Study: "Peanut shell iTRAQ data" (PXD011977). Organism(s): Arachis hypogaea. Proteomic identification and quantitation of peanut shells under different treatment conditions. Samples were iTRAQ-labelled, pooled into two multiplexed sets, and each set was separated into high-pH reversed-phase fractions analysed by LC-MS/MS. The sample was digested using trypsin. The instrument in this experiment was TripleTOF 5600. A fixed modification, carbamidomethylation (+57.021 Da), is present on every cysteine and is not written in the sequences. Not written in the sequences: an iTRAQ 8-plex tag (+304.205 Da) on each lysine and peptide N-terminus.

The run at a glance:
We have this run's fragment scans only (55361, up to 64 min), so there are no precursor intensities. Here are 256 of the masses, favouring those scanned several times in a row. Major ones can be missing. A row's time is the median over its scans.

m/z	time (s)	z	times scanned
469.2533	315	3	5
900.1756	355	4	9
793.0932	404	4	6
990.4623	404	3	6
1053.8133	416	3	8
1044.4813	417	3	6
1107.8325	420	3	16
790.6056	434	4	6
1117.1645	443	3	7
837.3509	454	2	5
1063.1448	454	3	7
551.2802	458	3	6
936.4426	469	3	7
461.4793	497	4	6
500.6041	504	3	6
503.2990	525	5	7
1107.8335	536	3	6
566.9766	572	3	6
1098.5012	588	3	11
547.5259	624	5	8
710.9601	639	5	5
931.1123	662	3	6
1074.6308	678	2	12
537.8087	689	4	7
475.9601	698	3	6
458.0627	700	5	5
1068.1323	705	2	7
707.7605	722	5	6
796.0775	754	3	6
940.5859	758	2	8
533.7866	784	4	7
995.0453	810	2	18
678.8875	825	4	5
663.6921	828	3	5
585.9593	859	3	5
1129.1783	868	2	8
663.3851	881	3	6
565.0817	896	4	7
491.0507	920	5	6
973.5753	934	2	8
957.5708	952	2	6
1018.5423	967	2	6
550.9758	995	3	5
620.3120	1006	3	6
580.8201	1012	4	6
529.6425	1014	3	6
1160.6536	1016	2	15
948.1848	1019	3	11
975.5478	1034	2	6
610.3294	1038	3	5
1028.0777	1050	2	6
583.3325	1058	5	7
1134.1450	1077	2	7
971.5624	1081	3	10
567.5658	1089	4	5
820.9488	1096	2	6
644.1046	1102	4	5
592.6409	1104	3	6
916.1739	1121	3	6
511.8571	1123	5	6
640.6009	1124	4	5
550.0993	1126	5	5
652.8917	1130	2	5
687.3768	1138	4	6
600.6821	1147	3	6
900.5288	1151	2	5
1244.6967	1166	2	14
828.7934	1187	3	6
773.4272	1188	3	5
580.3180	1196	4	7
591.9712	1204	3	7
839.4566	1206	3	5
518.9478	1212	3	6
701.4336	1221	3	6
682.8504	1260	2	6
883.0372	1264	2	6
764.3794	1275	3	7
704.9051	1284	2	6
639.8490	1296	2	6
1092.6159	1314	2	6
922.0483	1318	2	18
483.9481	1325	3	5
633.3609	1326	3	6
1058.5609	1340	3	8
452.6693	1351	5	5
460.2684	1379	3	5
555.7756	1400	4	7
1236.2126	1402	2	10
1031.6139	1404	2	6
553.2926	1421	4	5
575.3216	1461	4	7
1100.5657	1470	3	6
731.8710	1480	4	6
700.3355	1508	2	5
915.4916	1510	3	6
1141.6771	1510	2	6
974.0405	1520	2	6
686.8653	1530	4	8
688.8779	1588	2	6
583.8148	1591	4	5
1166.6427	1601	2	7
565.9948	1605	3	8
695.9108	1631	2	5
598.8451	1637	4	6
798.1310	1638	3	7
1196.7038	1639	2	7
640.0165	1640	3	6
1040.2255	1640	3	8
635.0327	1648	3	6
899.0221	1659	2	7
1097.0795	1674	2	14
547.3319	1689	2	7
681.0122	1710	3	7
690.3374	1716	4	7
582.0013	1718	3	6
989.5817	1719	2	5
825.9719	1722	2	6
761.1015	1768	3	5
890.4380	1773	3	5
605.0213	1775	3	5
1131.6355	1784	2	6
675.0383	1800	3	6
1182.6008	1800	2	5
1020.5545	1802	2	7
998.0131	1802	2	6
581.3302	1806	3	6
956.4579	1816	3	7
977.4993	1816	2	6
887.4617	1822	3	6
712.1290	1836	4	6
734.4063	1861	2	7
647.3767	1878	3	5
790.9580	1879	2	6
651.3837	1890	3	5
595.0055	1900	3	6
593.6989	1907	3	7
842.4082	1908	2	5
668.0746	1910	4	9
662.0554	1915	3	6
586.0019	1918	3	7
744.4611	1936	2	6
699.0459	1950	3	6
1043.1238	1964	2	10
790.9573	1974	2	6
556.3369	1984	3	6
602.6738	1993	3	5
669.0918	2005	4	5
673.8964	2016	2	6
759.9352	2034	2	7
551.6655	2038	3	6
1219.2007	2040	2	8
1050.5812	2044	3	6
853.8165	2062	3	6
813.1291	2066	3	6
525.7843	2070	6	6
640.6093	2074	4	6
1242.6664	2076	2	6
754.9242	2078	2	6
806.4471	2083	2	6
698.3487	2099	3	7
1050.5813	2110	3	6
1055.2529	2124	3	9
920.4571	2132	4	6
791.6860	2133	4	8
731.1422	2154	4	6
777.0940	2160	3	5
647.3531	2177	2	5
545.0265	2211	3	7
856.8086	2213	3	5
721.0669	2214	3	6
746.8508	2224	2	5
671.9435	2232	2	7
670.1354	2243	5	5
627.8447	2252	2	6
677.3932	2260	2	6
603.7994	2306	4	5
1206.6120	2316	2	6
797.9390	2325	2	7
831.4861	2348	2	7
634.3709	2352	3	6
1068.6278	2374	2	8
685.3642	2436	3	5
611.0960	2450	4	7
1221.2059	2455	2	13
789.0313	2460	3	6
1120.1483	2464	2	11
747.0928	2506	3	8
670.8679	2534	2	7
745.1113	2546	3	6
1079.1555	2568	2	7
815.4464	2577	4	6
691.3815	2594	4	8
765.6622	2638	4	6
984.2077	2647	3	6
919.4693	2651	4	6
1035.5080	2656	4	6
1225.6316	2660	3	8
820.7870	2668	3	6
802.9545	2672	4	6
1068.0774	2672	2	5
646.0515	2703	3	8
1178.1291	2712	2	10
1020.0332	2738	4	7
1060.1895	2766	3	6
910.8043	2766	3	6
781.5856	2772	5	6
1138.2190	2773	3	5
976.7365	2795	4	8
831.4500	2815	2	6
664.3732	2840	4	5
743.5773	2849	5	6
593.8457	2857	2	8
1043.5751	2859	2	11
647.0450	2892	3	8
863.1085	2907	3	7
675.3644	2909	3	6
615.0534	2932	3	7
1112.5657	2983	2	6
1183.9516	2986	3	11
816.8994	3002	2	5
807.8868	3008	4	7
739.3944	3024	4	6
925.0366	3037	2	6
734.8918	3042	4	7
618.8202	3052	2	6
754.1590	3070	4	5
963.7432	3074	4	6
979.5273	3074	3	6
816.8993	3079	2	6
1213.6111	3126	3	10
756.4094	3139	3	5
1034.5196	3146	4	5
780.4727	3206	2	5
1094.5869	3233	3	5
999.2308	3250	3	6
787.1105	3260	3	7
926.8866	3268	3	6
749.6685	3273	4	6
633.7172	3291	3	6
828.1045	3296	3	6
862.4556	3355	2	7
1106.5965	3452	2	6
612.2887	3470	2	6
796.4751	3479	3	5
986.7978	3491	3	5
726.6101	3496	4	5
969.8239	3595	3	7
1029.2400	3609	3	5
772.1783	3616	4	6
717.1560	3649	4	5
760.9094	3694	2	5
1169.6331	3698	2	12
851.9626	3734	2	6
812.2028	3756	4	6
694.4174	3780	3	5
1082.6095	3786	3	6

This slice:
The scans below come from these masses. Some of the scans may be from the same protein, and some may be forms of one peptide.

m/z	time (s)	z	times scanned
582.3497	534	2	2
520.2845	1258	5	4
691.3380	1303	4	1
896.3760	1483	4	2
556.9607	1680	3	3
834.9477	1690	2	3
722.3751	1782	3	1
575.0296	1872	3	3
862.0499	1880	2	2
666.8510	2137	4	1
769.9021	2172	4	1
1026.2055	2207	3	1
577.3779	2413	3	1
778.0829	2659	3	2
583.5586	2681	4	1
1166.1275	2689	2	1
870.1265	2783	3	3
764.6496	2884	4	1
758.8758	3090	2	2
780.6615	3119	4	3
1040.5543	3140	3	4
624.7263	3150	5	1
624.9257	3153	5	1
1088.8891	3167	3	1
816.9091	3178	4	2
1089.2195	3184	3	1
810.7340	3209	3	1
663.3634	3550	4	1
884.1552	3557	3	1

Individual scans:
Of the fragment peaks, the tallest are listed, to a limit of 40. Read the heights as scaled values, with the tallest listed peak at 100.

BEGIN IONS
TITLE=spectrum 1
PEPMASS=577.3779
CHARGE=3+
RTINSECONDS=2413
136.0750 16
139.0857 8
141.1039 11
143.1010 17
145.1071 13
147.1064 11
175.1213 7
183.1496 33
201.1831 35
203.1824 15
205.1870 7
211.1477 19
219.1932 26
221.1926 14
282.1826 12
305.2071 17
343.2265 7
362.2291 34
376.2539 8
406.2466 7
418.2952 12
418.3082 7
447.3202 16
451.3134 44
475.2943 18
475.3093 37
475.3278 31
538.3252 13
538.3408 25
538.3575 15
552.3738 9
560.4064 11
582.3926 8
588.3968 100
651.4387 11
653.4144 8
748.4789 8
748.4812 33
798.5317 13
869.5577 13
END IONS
Interpretation: GLIPLAIPLSK 99%
From: Cyclin delta-3 (Ahy_Scaffold1g106933, A0A444WTE4)
Identified fragments:
mz,ion
305.2071,intact tag
362.2291,b(1)
447.3202,a(2)
451.3134,y(1)
475.3093,b(2)
538.3408,y(2)
560.4064,a(3)
588.3968,b(3)
651.4387,y(3)
748.4812,y(4)
798.5317,b(5)
869.5577,b(6)

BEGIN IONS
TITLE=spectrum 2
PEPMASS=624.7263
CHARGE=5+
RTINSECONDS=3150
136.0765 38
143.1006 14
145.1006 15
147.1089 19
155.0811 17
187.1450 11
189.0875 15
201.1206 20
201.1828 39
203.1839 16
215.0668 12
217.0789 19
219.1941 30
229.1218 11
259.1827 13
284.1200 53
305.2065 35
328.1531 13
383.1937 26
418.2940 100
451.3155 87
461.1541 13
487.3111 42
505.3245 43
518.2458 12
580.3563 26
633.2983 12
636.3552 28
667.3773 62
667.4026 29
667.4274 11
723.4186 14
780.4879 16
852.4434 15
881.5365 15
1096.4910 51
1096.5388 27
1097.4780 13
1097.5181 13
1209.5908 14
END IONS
Interpretation: ISMSEEDLLNAPGEVYSVTLSEK 90%
From: Plastocyanin (Ahy_B07g088157, A0A444YDW8)
Identified fragments:
mz,ion
136.0765,imm(Y)
155.0811,PG internal
189.0875,SE-CO internal
201.1206,VT internal
217.0789,SE internal
284.1200,PGE internal
383.1937,PGEV internal
418.2940,b(1)
451.3155,y(1)
487.3111,b(2)-H2O
505.3245,b(2)
580.3563,y(2)
636.3552,b(3)
667.3773,y(3)
852.4434,b(5)
881.5365,y(5)
1096.4910,b(7)
1209.5908,b(8)

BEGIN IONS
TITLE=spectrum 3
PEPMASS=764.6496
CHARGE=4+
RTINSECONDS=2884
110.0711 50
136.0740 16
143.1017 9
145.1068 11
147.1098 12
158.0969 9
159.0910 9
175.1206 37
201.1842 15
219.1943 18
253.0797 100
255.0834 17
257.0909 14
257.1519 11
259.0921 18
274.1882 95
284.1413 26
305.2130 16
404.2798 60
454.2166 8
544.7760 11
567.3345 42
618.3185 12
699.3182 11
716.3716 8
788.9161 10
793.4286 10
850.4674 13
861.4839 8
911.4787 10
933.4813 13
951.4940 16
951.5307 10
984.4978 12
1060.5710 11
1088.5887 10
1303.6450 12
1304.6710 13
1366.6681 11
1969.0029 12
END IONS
Interpretation: VYPEGTHFMIPWFERPVIYDVR 99%
From: Prohibitin (Ahy_B03g067571, A0A445A755)
Identified fragments:
mz,ion
110.0711,imm(H)
136.0740,imm(Y)
159.0910,imm(W)
175.1206,y(1)
274.1882,y(2)
305.2130,intact tag
404.2798,b(1)
567.3345,b(2)
618.3185,b(8)^2+
788.9161,b(11)^2+
793.4286,b(4)
850.4674,b(5)
861.4839,y(7)
933.4813,b(6)-H2O
951.4940,b(6)
984.4978,y(15)^2+
1060.5710,a(7)
1088.5887,b(7)
1366.6681,b(9)

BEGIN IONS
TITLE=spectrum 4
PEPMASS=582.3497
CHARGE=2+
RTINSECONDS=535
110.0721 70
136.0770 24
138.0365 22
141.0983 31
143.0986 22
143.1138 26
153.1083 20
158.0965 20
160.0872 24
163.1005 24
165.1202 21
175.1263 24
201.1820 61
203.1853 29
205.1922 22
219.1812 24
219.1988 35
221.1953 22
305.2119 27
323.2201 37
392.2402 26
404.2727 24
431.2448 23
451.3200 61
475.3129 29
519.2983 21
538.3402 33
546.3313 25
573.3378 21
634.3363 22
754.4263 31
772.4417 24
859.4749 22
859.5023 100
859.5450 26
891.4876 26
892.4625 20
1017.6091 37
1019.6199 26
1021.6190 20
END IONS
Interpretation: no reliable match

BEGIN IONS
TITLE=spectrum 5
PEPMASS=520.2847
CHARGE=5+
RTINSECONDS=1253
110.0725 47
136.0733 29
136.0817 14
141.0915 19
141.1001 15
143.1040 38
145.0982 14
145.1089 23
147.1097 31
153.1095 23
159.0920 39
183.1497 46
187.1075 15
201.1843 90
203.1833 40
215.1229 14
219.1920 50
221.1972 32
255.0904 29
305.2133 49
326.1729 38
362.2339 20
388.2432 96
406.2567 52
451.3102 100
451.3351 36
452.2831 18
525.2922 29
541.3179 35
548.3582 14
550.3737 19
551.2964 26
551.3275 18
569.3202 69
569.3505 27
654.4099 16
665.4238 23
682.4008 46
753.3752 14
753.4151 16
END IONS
Interpretation: unidentified

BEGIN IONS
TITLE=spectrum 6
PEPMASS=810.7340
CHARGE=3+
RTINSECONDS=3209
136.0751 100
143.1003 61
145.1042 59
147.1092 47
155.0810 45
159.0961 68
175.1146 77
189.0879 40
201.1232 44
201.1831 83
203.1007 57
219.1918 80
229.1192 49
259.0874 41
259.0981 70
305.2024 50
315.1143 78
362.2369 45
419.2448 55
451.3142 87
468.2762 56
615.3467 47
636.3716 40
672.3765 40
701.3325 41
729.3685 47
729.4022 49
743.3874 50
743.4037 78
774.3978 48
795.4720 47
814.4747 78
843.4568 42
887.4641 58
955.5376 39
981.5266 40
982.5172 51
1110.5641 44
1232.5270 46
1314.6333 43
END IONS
Interpretation: YFQVGTVVEDASEFYSER 90%
From: Fcf2 pre-rRNA processing C-terminal domain-containing protein (Ahy_A02g007913, A0A445EE55)
Identified fragments:
mz,ion
136.0751,imm(Y)
468.2762,b(1)
615.3467,b(2)
701.3325,y(5)
743.4037,b(3)
982.5172,b(6)-H2O
1232.5270,y(10)

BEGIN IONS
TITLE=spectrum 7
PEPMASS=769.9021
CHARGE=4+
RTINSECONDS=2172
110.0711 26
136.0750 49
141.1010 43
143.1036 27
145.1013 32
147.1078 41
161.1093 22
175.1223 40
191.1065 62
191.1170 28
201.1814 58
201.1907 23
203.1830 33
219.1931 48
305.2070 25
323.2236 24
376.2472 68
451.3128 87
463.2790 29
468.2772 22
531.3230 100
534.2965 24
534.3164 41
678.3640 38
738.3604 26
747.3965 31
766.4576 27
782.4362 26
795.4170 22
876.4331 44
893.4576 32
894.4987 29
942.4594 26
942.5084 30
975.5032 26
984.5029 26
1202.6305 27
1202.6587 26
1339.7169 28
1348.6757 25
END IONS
Interpretation: ASASGSQLGPSEVYVHNLVTEDGLVSR 90%
From: Sec16 Sec23-binding domain-containing protein (Ahy_A03g016018, A0A445E1Z9)
Identified fragments:
mz,ion
110.0711,imm(H)
136.0750,imm(Y)
376.2472,b(1)
463.2790,b(2)
531.3230,y(5)
534.3164,b(3)
678.3640,b(5)
747.3965,b(6)-H2O
876.4331,y(8)
893.4576,b(7)
975.5032,y(9)
1202.6305,y(11)

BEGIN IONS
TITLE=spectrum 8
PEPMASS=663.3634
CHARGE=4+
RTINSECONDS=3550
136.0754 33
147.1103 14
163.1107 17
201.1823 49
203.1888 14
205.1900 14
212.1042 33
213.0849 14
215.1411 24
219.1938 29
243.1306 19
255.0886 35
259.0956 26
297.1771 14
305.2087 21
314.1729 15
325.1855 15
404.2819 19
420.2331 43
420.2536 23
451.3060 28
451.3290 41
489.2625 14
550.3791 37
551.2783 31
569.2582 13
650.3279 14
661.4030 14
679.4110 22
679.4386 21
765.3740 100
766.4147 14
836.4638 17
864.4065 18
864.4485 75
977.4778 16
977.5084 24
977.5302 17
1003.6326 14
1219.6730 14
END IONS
Interpretation: DMVDVLLELAEDPNLEVK 90%
From: Flavonoid 3'-monooxygenase (Ahy_B09g095915, A0A444XH27)
Identified fragments:
mz,ion
314.1729,VDV internal
325.1855,PNL internal
420.2331,b(1)
550.3791,y(2)
551.2783,b(2)
679.4386,y(3)
765.3740,b(4)
864.4485,b(5)
977.5302,b(6)
1219.6730,b(8)

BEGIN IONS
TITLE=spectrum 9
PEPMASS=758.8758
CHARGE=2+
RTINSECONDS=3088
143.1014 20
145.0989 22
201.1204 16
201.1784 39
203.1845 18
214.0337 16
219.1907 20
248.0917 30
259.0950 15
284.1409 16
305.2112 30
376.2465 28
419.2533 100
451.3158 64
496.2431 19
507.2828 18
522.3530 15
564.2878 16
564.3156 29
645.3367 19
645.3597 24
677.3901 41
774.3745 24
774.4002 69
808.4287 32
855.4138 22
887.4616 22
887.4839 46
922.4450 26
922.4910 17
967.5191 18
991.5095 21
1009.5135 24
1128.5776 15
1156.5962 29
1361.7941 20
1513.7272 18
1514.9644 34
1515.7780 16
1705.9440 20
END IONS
Interpretation: unknown

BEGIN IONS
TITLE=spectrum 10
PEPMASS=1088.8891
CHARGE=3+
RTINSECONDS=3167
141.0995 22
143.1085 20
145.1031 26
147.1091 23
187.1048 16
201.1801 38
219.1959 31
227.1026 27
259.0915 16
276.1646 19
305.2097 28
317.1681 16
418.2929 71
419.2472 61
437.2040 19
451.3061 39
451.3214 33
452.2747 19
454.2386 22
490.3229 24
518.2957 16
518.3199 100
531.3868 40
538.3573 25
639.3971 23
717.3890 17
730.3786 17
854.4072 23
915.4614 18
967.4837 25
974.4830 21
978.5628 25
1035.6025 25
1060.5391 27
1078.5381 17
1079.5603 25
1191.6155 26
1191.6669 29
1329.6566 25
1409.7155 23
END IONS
Interpretation: NVPNGFGSIFAMDDVMTEGPELTSK 90%
From: Dirigent protein (Ahy_A08g040585, A0A445BZN7)
Identified fragments:
mz,ion
305.2097,intact tag
419.2472,b(1)
451.3214,y(1)
490.3229,a(2)
518.2957,y(7)^2+
518.3199,b(2)
538.3573,y(2)
639.3971,y(3)
854.4072,y(13)-H2O^2+
978.5628,y(6)
1035.6025,y(7)
1060.5391,b(8)-NH3

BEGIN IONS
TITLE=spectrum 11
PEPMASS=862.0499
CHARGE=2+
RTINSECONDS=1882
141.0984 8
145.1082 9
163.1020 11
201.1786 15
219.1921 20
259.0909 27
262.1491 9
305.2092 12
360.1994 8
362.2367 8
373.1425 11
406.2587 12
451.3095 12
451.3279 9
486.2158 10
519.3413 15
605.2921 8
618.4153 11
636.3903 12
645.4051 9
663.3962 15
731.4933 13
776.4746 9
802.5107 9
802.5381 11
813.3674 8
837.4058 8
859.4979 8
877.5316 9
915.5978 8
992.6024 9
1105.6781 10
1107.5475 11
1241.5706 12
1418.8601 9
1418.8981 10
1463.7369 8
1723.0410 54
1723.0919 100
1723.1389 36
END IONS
Interpretation: TIVLALATGQK 99%
From: Sec16 Sec23-binding domain-containing protein (Ahy_A03g016018, A0A445E1Z9)
Identified fragments:
mz,ion
305.2092,intact tag
406.2587,b(1)
451.3095,y(1)
519.3413,b(2)
618.4153,b(3)
636.3903,y(3)
731.4933,b(4)
802.5381,b(5)
992.6024,y(7)
1105.6781,y(8)
1723.0919,precursor

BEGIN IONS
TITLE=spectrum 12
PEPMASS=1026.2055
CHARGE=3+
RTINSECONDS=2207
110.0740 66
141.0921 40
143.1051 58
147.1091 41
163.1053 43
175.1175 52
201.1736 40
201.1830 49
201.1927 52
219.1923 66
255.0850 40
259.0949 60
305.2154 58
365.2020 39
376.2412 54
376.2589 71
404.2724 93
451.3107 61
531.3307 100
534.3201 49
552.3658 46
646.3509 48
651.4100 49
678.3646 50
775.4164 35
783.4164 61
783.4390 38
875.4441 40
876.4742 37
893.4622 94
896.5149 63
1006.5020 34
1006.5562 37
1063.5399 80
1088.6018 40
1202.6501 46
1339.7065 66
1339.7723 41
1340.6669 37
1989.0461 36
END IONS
Same neutral mass as scan 7, in a different charge state. Shared peaks include scan 7's b(3), b(5), b(7), y(5) and y(11).
Interpretation: ASASGSQLGPSEVYVHNLVTEDGLVSR 90%
From: Sec16 Sec23-binding domain-containing protein (Ahy_A03g016018, A0A445E1Z9)
Identified fragments:
mz,ion
110.0740,imm(H)
175.1175,y(1)
305.2154,intact tag
531.3307,y(5)
534.3201,b(3)
646.3509,y(6)
678.3646,b(5)
875.4441,b(7)-H2O
893.4622,b(7)
1006.5562,b(8)
1088.6018,y(10)
1202.6501,y(11)
1339.7065,y(12)

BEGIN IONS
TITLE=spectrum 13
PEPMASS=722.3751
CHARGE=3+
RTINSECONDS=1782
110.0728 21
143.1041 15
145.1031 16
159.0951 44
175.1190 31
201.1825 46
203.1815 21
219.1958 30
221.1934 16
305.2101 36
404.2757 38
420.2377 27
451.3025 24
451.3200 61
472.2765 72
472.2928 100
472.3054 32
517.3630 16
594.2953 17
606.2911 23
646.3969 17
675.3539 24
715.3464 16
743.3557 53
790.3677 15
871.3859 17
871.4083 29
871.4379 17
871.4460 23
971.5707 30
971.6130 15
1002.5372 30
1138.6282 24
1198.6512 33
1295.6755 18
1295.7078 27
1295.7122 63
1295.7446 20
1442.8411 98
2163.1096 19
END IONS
Interpretation: unassigned

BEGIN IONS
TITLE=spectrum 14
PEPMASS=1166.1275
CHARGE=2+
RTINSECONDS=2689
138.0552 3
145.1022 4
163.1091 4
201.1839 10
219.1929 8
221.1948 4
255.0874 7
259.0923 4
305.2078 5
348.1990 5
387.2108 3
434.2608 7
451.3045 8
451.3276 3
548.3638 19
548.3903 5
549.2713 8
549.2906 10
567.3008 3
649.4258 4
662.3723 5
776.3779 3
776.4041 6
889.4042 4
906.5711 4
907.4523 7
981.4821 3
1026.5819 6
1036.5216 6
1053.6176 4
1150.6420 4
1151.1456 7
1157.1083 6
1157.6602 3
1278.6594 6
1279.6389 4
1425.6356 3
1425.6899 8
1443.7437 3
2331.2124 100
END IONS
Interpretation: EDLNMEEIFGLSTPK 99%
From: Flavonoid 3'-monooxygenase (Ahy_B09g095915, A0A444XH27)
Identified fragments:
mz,ion
434.2608,b(1)
451.3276,y(1)
548.3638,y(2)
549.2906,b(2)
649.4258,y(3)
662.3723,b(3)
776.4041,b(4)
906.5711,y(6)
907.4523,b(5)
1053.6176,y(7)
1157.1083,precursor-H2O^2+
1425.6899,b(9)

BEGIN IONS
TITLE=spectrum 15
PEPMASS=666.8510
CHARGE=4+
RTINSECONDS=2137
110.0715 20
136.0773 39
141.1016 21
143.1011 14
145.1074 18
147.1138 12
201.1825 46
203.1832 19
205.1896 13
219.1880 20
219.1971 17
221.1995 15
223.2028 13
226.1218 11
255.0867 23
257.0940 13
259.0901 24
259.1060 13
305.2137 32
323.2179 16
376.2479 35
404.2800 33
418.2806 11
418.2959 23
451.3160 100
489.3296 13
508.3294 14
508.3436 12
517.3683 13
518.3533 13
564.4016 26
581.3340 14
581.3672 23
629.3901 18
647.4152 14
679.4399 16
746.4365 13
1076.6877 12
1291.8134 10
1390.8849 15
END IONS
Interpretation: AIASLLSEDDHFVDATSHK 60% or other 40%
From: Uncharacterized protein (Ahy_A04g021597, A0A445DKV1), if the peptide is right
Identified fragments:
mz,ion
110.0715,imm(H)
305.2137,intact tag
376.2479,b(1)
451.3160,y(1)
489.3296,b(2)
629.3901,b(4)-H2O
647.4152,b(4)

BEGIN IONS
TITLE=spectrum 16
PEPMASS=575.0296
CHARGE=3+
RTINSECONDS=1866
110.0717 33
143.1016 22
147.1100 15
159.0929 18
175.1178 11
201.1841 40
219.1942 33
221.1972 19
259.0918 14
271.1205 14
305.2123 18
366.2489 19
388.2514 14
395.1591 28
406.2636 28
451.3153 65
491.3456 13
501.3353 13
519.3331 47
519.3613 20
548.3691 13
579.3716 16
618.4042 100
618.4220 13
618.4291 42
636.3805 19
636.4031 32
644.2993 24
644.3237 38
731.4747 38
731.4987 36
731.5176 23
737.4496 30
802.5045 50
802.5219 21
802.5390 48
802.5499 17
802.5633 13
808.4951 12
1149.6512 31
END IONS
Same neutral mass as scan 11, at another charge and at about the same time. Recurring here: scan 11's b(1), b(3), b(4), b(5), y(1) and y(3).
Interpretation: TIVLALATGQK 99%
From: Sec16 Sec23-binding domain-containing protein (Ahy_A03g016018, A0A445E1Z9)
Identified fragments:
mz,ion
305.2123,intact tag
406.2636,b(1)
451.3153,y(1)
491.3456,a(2)
501.3353,b(2)-H2O
579.3716,y(2)
618.4042,b(3)
636.4031,y(3)
731.4987,b(4)
737.4496,y(4)
802.5390,b(5)
808.4951,y(5)

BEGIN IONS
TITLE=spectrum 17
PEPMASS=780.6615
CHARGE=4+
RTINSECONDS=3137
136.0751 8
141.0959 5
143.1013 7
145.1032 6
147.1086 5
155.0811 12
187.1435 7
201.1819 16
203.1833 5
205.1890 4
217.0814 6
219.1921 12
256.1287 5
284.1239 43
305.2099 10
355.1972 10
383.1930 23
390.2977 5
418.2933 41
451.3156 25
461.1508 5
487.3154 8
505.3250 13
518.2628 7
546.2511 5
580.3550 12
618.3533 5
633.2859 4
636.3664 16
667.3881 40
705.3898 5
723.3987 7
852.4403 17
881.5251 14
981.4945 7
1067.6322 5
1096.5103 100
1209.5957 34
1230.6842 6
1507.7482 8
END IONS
The same neutral mass as scan 2, in a different charge state and at about the same time. Shared peaks include that scan's b(3), b(5), b(7), b(8), y(1), y(2), y(3) and y(5).
Interpretation: ISMSEEDLLNAPGEVYSVTLSEK 99%
From: Plastocyanin (Ahy_B07g088157, A0A444YDW8)
Identified fragments:
mz,ion
136.0751,imm(Y)
155.0811,PG internal
217.0814,SE internal
284.1239,PGE internal
305.2099,intact tag
383.1930,PGEV internal
390.2977,a(1)
418.2933,b(1)
451.3156,y(1)
461.1508,SEED internal
487.3154,b(2)-H2O
505.3250,b(2)
546.2511,PGEVY internal
580.3550,y(2)
618.3533,b(3)-H2O
633.2859,PGEVYS internal
636.3664,b(3)
667.3881,y(3)
705.3898,b(4)-H2O
723.3987,b(4)
852.4403,b(5)
881.5251,y(5)
981.4945,b(6)
1067.6322,y(7)
1096.5103,b(7)
1209.5957,b(8)
1230.6842,y(8)
1507.7482,b(11)

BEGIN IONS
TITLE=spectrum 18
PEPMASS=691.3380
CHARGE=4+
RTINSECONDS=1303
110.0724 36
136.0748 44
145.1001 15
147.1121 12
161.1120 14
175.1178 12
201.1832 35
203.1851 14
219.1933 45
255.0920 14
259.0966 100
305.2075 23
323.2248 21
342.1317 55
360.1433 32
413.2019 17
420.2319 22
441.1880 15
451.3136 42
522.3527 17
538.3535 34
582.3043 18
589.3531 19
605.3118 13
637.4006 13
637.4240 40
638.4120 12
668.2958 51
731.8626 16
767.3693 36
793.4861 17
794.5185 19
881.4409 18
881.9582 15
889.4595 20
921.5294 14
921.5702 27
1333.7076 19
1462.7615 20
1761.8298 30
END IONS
Interpretation: DLQNNHHVAEIADYAVSEYNR 90%
From: Cystatin domain-containing protein (Ahy_B04g069555, A0A444ZCY5)
Identified fragments:
mz,ion
110.0724,imm(H)
136.0748,imm(Y)
175.1178,y(1)
420.2319,b(1)
582.3043,b(7)^2+
668.2958,y(5)
731.8626,b(10)^2+
767.3693,y(6)
881.4409,b(13)^2+
889.4595,b(5)
1333.7076,b(9)
1462.7615,b(10)

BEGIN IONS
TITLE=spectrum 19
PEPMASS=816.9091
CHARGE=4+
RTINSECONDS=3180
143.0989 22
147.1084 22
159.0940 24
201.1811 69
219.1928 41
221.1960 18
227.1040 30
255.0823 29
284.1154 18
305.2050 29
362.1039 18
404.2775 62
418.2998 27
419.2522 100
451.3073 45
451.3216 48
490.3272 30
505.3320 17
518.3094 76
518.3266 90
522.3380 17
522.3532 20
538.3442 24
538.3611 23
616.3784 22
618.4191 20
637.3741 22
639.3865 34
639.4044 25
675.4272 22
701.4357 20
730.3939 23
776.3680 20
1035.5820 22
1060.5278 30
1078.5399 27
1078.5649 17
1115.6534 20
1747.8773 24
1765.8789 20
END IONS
Same neutral mass as scan 10, at another charge and at about the same time. Recurring here: that scan's b(1), b(2), y(1), y(2), y(3) and y(7).
Interpretation: NVPNGFGSIFAMDDVMTEGPELTSK 90%
From: Dirigent protein (Ahy_A08g040585, A0A445BZN7)
Identified fragments:
mz,ion
362.1039,MDD internal
419.2522,b(1)
451.3216,y(1)
490.3272,a(2)
518.3094,y(7)^2+
518.3266,b(2)
538.3442,y(2)
639.4044,y(3)
1035.5820,y(7)
1060.5278,b(8)-NH3

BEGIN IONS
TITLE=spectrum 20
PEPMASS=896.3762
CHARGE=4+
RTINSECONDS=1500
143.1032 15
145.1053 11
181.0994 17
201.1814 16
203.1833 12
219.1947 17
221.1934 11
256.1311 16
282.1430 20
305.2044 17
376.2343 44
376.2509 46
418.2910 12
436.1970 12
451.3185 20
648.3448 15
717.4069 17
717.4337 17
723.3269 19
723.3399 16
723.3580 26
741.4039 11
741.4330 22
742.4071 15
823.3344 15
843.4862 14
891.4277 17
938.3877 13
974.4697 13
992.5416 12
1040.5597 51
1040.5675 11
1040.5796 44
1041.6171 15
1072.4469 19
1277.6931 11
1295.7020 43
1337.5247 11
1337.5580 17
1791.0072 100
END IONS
Interpretation: APPFFQCTCGDTFDHCPAACN(deam)QCVCTR 35% or APPFFQCTCGDTFDHCPAACNQ(deam)CVCTR 20% or other 45%
The fragments leave the site open.
From: Bowman-Birk type proteinase inhibitor B-II (DS421_19g657400, A0A6B9V9B1), if the peptide is right
Identified fragments, assuming the first:
mz,ion
376.2509,b(1)
436.1970,y(3)
717.4337,b(4)
938.3877,y(7)
992.5416,b(6)
1337.5247,y(11)

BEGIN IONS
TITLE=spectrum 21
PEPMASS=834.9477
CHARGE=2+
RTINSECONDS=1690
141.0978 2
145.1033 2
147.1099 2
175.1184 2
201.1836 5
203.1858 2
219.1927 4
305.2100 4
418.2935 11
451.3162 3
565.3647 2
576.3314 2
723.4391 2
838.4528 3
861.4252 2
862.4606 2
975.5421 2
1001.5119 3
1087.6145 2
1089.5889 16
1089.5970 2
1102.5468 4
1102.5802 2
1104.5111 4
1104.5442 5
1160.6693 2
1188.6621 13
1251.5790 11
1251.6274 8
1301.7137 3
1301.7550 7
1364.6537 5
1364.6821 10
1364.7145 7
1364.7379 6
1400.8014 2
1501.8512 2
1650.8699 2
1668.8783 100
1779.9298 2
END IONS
Interpretation: LFNETSEALGGAR 90%
From: Sec16 Sec23-binding domain-containing protein (Ahy_A03g016018, A0A445E1Z9)
Identified fragments:
mz,ion
175.1184,y(1)
305.2100,intact tag
418.2935,b(1)
565.3647,b(2)
1104.5442,y(11)
1251.5790,y(12)
1668.8783,precursor
Likely interfering peptide: RDGQTLNVLVTYDANSK [z=3] - y(1) 451.3162, y(5) 838.4528, b(5) 862.4606, y(6) 1001.5119, b(7) 1089.5889, b(8) 1188.6621, b(11) 1501.8512

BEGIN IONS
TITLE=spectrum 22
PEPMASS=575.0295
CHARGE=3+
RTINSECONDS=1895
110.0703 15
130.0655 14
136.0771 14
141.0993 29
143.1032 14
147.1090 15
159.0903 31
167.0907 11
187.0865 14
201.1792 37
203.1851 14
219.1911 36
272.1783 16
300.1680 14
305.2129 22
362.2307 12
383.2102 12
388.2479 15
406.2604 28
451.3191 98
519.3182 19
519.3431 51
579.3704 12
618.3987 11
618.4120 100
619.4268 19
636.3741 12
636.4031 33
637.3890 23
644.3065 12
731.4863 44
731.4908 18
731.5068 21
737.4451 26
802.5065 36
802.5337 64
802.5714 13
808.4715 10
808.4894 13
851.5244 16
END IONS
The same precursor as scan 16 and at about the same time. Recurring here: that scan's b(3), b(4), b(5), y(1), y(2), y(3), y(4) and y(5).
Interpretation: TIVLALATGQK 99%
From: Sec16 Sec23-binding domain-containing protein (Ahy_A03g016018, A0A445E1Z9)
Identified fragments:
mz,ion
305.2129,intact tag
406.2604,b(1)
451.3191,y(1)
519.3431,b(2)
579.3704,y(2)
618.4120,b(3)
636.4031,y(3)
731.4908,b(4)
737.4451,y(4)
802.5337,b(5)
808.4894,y(5)

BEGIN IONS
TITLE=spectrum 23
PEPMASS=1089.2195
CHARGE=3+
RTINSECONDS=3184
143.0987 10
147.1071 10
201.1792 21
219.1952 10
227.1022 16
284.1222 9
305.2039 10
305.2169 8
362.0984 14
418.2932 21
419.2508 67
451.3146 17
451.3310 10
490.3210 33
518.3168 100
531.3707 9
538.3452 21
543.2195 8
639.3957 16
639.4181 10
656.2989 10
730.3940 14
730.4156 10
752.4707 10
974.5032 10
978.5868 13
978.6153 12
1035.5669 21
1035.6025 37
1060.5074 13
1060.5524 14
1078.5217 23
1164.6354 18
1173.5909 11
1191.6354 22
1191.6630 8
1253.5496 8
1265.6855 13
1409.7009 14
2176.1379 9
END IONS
Against scan 10, the neutral mass is about 0.99 Da heavier. Shared peaks include that scan's b(1), b(2), y(1), y(2), y(3) and y(7).
Interpretation: NVPN(deam)GFGSIFAMDDVMTEGPELTSK 95%
From: Dirigent protein (Ahy_A08g040585, A0A445BZN7)
Identified fragments:
mz,ion
227.1022,PE internal
284.1222,EGP internal
362.0984,MDD internal
419.2508,b(1)
451.3146,y(1)
490.3210,a(2)
518.3168,b(2)
538.3452,y(2)
639.3957,y(3)
730.3940,b(4)
752.4707,y(4)
974.5032,b(7)-NH3
978.5868,y(6)
1035.6025,y(7)
1060.5524,b(8)-H2O
1078.5217,b(8)
1164.6354,y(8)
1173.5909,b(9)-H2O
1191.6354,b(9)
1265.6855,y(9)
1409.7009,b(11)

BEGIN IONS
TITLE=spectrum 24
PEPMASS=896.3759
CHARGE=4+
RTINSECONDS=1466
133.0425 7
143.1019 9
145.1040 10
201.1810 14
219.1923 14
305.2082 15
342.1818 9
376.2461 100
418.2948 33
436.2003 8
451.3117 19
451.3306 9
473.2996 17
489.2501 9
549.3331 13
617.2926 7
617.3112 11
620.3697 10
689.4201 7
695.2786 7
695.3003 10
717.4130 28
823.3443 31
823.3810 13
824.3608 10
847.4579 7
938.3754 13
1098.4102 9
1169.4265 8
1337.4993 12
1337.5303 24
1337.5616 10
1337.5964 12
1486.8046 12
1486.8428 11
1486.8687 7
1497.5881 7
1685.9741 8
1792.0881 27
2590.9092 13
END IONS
Interpretation: APPFFQCTCGDTFDHCPAACN(deam)QCVCTR 85% or other 15%
From: Bowman-Birk type proteinase inhibitor B-II (DS421_19g657400, A0A6B9V9B1)
Identified fragments:
mz,ion
133.0425,imm(C(cam))
305.2082,intact tag
342.1818,PPF internal
376.2461,b(1)
436.2003,y(3)
473.2996,b(2)
489.2501,PPFF internal
689.4201,a(4)
695.3003,y(5)
717.4130,b(4)
823.3443,y(6)
938.3754,y(7)
1098.4102,y(8)
1169.4265,y(9)
1337.5303,y(11)
1497.5881,y(12)
2590.9092,y(21)

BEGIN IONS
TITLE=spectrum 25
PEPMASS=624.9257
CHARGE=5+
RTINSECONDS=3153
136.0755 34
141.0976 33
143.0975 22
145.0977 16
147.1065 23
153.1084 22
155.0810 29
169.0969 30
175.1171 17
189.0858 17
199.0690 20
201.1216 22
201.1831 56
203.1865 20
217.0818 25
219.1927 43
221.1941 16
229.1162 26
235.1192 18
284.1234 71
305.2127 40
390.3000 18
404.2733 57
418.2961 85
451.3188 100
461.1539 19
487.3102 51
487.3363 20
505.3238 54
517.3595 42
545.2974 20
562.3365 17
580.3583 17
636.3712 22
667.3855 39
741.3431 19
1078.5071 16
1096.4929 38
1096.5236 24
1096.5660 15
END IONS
Interpretation: ISMSEEDLLNAPGEVYSVTLSEK picked at isotope +1 45% or ISMSEEDLLN(deam)APGEVYSVTLSEK 45%
The extra dalton could be deamidation or an isotope peak.
From: Plastocyanin (Ahy_B07g088157, A0A444YDW8)
Identified fragments, assuming the first:
mz,ion
136.0755,imm(Y)
284.1234,PGE internal
305.2127,intact tag
390.3000,a(1)
418.2961,b(1)
451.3188,y(1)
461.1539,SEED internal
487.3102,b(2)-H2O
505.3238,b(2)
580.3583,y(2)
636.3712,b(3)
667.3855,y(3)
1078.5071,b(7)-H2O
1096.5236,b(7)

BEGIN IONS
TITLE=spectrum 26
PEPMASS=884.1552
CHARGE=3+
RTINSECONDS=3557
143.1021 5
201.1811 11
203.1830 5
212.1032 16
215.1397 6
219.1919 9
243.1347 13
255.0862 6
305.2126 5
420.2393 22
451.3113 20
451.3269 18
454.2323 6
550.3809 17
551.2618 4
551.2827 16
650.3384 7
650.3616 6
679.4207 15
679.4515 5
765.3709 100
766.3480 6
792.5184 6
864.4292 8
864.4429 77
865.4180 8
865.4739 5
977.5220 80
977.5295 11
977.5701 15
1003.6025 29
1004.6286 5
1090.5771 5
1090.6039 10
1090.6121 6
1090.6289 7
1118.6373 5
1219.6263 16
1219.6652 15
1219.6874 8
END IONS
The same neutral mass as scan 8, at another charge and at about the same time. Recurring here: that scan's b(1), b(2), b(4), b(5), b(6), b(8) and y(2).
Interpretation: DMVDVLLELAEDPNLEVK 99%
From: Flavonoid 3'-monooxygenase (Ahy_B09g095915, A0A444XH27)
Identified fragments:
mz,ion
212.1032,PN internal
215.1397,LE-CO internal
243.1347,LE internal
305.2126,intact tag
420.2393,b(1)
451.3113,y(1)
454.2323,PNLE internal
550.3809,y(2)
551.2827,b(2)
650.3384,b(3)
679.4207,y(3)
765.3709,b(4)
792.5184,y(4)
864.4429,b(5)
977.5295,b(6)
1003.6025,y(6)
1090.6121,b(7)
1118.6373,y(7)
1219.6652,b(8)

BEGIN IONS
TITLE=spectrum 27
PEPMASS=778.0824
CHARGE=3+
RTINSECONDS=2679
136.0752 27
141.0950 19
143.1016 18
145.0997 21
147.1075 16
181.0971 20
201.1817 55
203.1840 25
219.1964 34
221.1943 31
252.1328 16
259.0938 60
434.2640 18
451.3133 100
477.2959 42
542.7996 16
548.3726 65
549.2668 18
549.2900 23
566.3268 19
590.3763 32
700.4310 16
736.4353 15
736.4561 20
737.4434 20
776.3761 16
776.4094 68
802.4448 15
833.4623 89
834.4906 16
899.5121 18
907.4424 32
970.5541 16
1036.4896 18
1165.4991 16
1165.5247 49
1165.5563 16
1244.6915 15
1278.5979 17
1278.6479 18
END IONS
Interpretation: EDLNMEEIFGLSTPK picked at isotope +1 99%
From: Flavonoid 3'-monooxygenase (Ahy_B09g095915, A0A444XH27)
Identified fragments:
mz,ion
451.3133,y(1)
548.3726,y(2)
549.2900,b(2)
736.4561,y(4)
776.4094,b(4)
907.4424,b(5)
1036.4896,b(6)
1165.5247,b(7)
1278.5979,b(8)

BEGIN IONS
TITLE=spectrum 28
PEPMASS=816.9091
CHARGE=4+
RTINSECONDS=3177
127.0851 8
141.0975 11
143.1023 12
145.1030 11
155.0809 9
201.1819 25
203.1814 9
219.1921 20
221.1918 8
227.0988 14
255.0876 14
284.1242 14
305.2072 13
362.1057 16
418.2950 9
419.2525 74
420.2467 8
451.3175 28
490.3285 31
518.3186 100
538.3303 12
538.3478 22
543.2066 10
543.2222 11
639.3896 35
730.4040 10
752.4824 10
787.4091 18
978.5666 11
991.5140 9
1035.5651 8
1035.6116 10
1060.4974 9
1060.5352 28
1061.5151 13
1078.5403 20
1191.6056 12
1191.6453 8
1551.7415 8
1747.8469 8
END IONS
Same precursor as scan 19 and at about the same time. The peaks in common include scan 19's b(1), b(2), y(1), y(2) and y(3).
Interpretation: NVPNGFGSIFAMDDVMTEGPELTSK 90%
From: Dirigent protein (Ahy_A08g040585, A0A445BZN7)
Identified fragments:
mz,ion
127.0851,GP-CO internal
155.0809,GP internal
284.1242,EGP internal
419.2525,b(1)
451.3175,y(1)
490.3285,a(2)
518.3186,b(2)
538.3478,y(2)
639.3896,y(3)
752.4824,y(4)
978.5666,y(6)
1035.6116,y(7)
1060.5352,b(8)-NH3

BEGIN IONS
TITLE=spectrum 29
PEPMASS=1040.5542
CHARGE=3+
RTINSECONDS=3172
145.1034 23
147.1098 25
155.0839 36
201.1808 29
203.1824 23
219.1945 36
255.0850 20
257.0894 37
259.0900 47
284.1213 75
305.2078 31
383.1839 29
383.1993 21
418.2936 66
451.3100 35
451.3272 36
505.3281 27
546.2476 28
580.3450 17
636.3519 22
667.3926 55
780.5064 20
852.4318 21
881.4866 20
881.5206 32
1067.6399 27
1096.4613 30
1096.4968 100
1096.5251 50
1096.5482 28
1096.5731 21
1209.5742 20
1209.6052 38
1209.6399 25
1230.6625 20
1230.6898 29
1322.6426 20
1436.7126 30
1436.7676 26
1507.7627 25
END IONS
Same neutral mass as scan 17, at another charge. The peaks in common include scan 17's b(7), b(8), b(11), y(1), y(3), y(5), y(7) and y(8).
Interpretation: ISMSEEDLLNAPGEVYSVTLSEK 99%
From: Plastocyanin (Ahy_B07g088157, A0A444YDW8)
Identified fragments:
mz,ion
284.1213,PGE internal
418.2936,b(1)
451.3100,y(1)
505.3281,b(2)
667.3926,y(3)
852.4318,b(5)
881.5206,y(5)
1067.6399,y(7)
1096.5251,b(7)
1209.6052,b(8)
1230.6898,y(8)
1436.7126,b(10)
1507.7627,b(11)

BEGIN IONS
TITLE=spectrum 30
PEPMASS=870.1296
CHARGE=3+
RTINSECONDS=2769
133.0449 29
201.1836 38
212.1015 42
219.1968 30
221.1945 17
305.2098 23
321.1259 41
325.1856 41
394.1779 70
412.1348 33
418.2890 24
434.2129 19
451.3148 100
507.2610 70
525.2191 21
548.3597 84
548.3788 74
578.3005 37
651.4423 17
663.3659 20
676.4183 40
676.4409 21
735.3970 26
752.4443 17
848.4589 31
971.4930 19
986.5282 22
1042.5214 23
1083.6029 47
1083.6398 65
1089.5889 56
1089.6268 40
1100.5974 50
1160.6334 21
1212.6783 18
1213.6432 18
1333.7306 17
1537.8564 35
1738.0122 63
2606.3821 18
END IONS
Interpretation: SDDLLLNLQEMNLEPAGK 30% or other 70%
From: Prohibitin (Ahy_B03g067571, A0A445A755), if the peptide is right
Identified fragments:
mz,ion
305.2098,intact tag
451.3148,y(1)
676.4183,y(4)
735.3970,b(4)
848.4589,b(5)
1100.5974,y(17)-NH3^2+

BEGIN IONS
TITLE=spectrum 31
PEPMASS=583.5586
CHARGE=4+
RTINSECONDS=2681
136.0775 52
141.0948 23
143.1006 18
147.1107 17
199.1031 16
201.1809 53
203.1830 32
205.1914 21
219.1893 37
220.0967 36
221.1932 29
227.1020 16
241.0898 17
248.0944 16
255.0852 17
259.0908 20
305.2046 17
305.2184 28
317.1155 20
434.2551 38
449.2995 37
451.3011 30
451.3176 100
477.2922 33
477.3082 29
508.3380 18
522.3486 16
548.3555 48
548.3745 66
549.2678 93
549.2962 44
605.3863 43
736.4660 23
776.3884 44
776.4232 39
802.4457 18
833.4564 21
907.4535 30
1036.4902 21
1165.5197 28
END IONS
The same neutral mass as scan 14, at another charge and at about the same time. Recurring here: scan 14's b(1), b(5), y(1) and y(2).
Interpretation: EDLNMEEIFGLSTPK 99%
From: Flavonoid 3'-monooxygenase (Ahy_B09g095915, A0A444XH27)
Identified fragments:
mz,ion
434.2551,b(1)
451.3176,y(1)
548.3745,y(2)
776.4232,b(4)
907.4535,b(5)
1036.4902,b(6)
1165.5197,b(7)

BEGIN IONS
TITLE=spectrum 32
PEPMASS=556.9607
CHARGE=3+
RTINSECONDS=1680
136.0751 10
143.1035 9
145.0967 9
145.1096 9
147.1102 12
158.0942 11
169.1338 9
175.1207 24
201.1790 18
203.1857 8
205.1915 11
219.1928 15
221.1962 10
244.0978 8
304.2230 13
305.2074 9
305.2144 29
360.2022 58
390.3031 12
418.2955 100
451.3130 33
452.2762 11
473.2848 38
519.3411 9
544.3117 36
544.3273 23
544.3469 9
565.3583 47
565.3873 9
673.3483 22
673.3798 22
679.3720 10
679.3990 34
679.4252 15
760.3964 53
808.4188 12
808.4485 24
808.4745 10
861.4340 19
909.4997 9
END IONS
Same neutral mass as scan 21, in a different charge state and at about the same time. The peaks in common include that scan's b(1), b(2) and y(1).
Interpretation: LFNETSEALGGAR 99%
From: Sec16 Sec23-binding domain-containing protein (Ahy_A03g016018, A0A445E1Z9)
Identified fragments:
mz,ion
158.0942,y(1)-NH3
175.1207,y(1)
305.2144,intact tag
360.2022,y(4)
390.3031,a(1)
418.2955,b(1)
473.2848,y(5)
544.3273,y(6)
565.3583,b(2)
679.3990,b(3)
760.3964,y(8)
808.4485,b(4)
861.4340,y(9)
909.4997,b(5)

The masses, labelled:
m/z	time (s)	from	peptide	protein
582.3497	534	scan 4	not assigned	-
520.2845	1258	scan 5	not assigned	-
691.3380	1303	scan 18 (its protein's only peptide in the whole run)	DLQNNHHVAEIADYAVSEYNR	Cystatin domain-containing protein (A0A444ZCY5) (rests on one peptide)
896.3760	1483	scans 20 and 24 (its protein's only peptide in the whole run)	APPFFQCTCGDTFDHCPAACN(deam)QCVCTR	Bowman-Birk type proteinase inhibitor B-II (A0A6B9V9B1) (rests on one peptide)
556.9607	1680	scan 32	LFNETSEALGGAR	Sec16 Sec23-binding domain-containing protein (A0A445E1Z9)
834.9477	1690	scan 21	LFNETSEALGGAR	Sec16 Sec23-binding domain-containing protein (A0A445E1Z9)
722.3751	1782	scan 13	not assigned	-
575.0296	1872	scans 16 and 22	TIVLALATGQK	Sec16 Sec23-binding domain-containing protein (A0A445E1Z9)
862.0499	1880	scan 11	TIVLALATGQK	Sec16 Sec23-binding domain-containing protein (A0A445E1Z9)
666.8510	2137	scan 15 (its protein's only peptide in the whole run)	AIASLLSEDDHFVDATSHK (uncertain)	Uncharacterized protein (A0A445DKV1), if the peptide is right (rests on one peptide)
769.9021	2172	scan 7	ASASGSQLGPSEVYVHNLVTEDGLVSR	Sec16 Sec23-binding domain-containing protein (A0A445E1Z9)
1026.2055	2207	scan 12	ASASGSQLGPSEVYVHNLVTEDGLVSR	Sec16 Sec23-binding domain-containing protein (A0A445E1Z9)
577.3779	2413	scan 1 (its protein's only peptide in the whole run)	GLIPLAIPLSK	Cyclin delta-3 (A0A444WTE4) (rests on one peptide)
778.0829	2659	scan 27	EDLNMEEIFGLSTPK picked at isotope +1	Flavonoid 3'-monooxygenase (A0A444XH27)
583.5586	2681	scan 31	EDLNMEEIFGLSTPK	Flavonoid 3'-monooxygenase (A0A444XH27)
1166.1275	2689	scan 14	EDLNMEEIFGLSTPK	Flavonoid 3'-monooxygenase (A0A444XH27)
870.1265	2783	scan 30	SDDLLLNLQEMNLEPAGK (only a guess)	Prohibitin (A0A445A755), if the peptide is right
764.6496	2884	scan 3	VYPEGTHFMIPWFERPVIYDVR	Prohibitin (A0A445A755)
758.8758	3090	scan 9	not assigned	-
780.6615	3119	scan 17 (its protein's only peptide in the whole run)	ISMSEEDLLNAPGEVYSVTLSEK	Plastocyanin (A0A444YDW8) (rests on one peptide)
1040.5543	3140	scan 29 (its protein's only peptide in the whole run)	ISMSEEDLLNAPGEVYSVTLSEK	Plastocyanin (A0A444YDW8) (rests on one peptide)
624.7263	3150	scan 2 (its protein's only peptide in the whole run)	ISMSEEDLLNAPGEVYSVTLSEK	Plastocyanin (A0A444YDW8) (rests on one peptide)
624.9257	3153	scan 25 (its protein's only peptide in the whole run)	ISMSEEDLLNAPGEVYSVTLSEK picked at isotope +1 (uncertain)	Plastocyanin (A0A444YDW8) (rests on one peptide)
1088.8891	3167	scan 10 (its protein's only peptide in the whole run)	NVPNGFGSIFAMDDVMTEGPELTSK	Dirigent protein (A0A445BZN7) (rests on one peptide)
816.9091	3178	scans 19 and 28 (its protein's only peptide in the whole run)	NVPNGFGSIFAMDDVMTEGPELTSK	Dirigent protein (A0A445BZN7) (rests on one peptide)
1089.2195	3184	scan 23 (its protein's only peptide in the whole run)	NVPN(deam)GFGSIFAMDDVMTEGPELTSK	Dirigent protein (A0A445BZN7) (rests on one peptide)
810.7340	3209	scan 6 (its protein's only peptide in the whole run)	YFQVGTVVEDASEFYSER	Fcf2 pre-rRNA processing C-terminal domain-containing protein (A0A445EE55) (rests on one peptide)
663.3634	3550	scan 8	DMVDVLLELAEDPNLEVK	Flavonoid 3'-monooxygenase (A0A444XH27)
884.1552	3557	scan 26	DMVDVLLELAEDPNLEVK	Flavonoid 3'-monooxygenase (A0A444XH27)

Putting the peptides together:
- Scans 7, 11, 12, 16, 21, 22 and 32: 3 peptides of Sec16 Sec23-binding domain-containing protein (Ahy_A03g016018, A0A445E1Z9). These scans cover residues 381-407, 719-729 and 1019-1031 of its 1117 residues.
- Scans 8, 14, 26, 27 and 31: 2 peptides of Flavonoid 3'-monooxygenase (Ahy_B09g095915, A0A444XH27). These scans cover residues 303-320 and 507-521 of its 540 residues.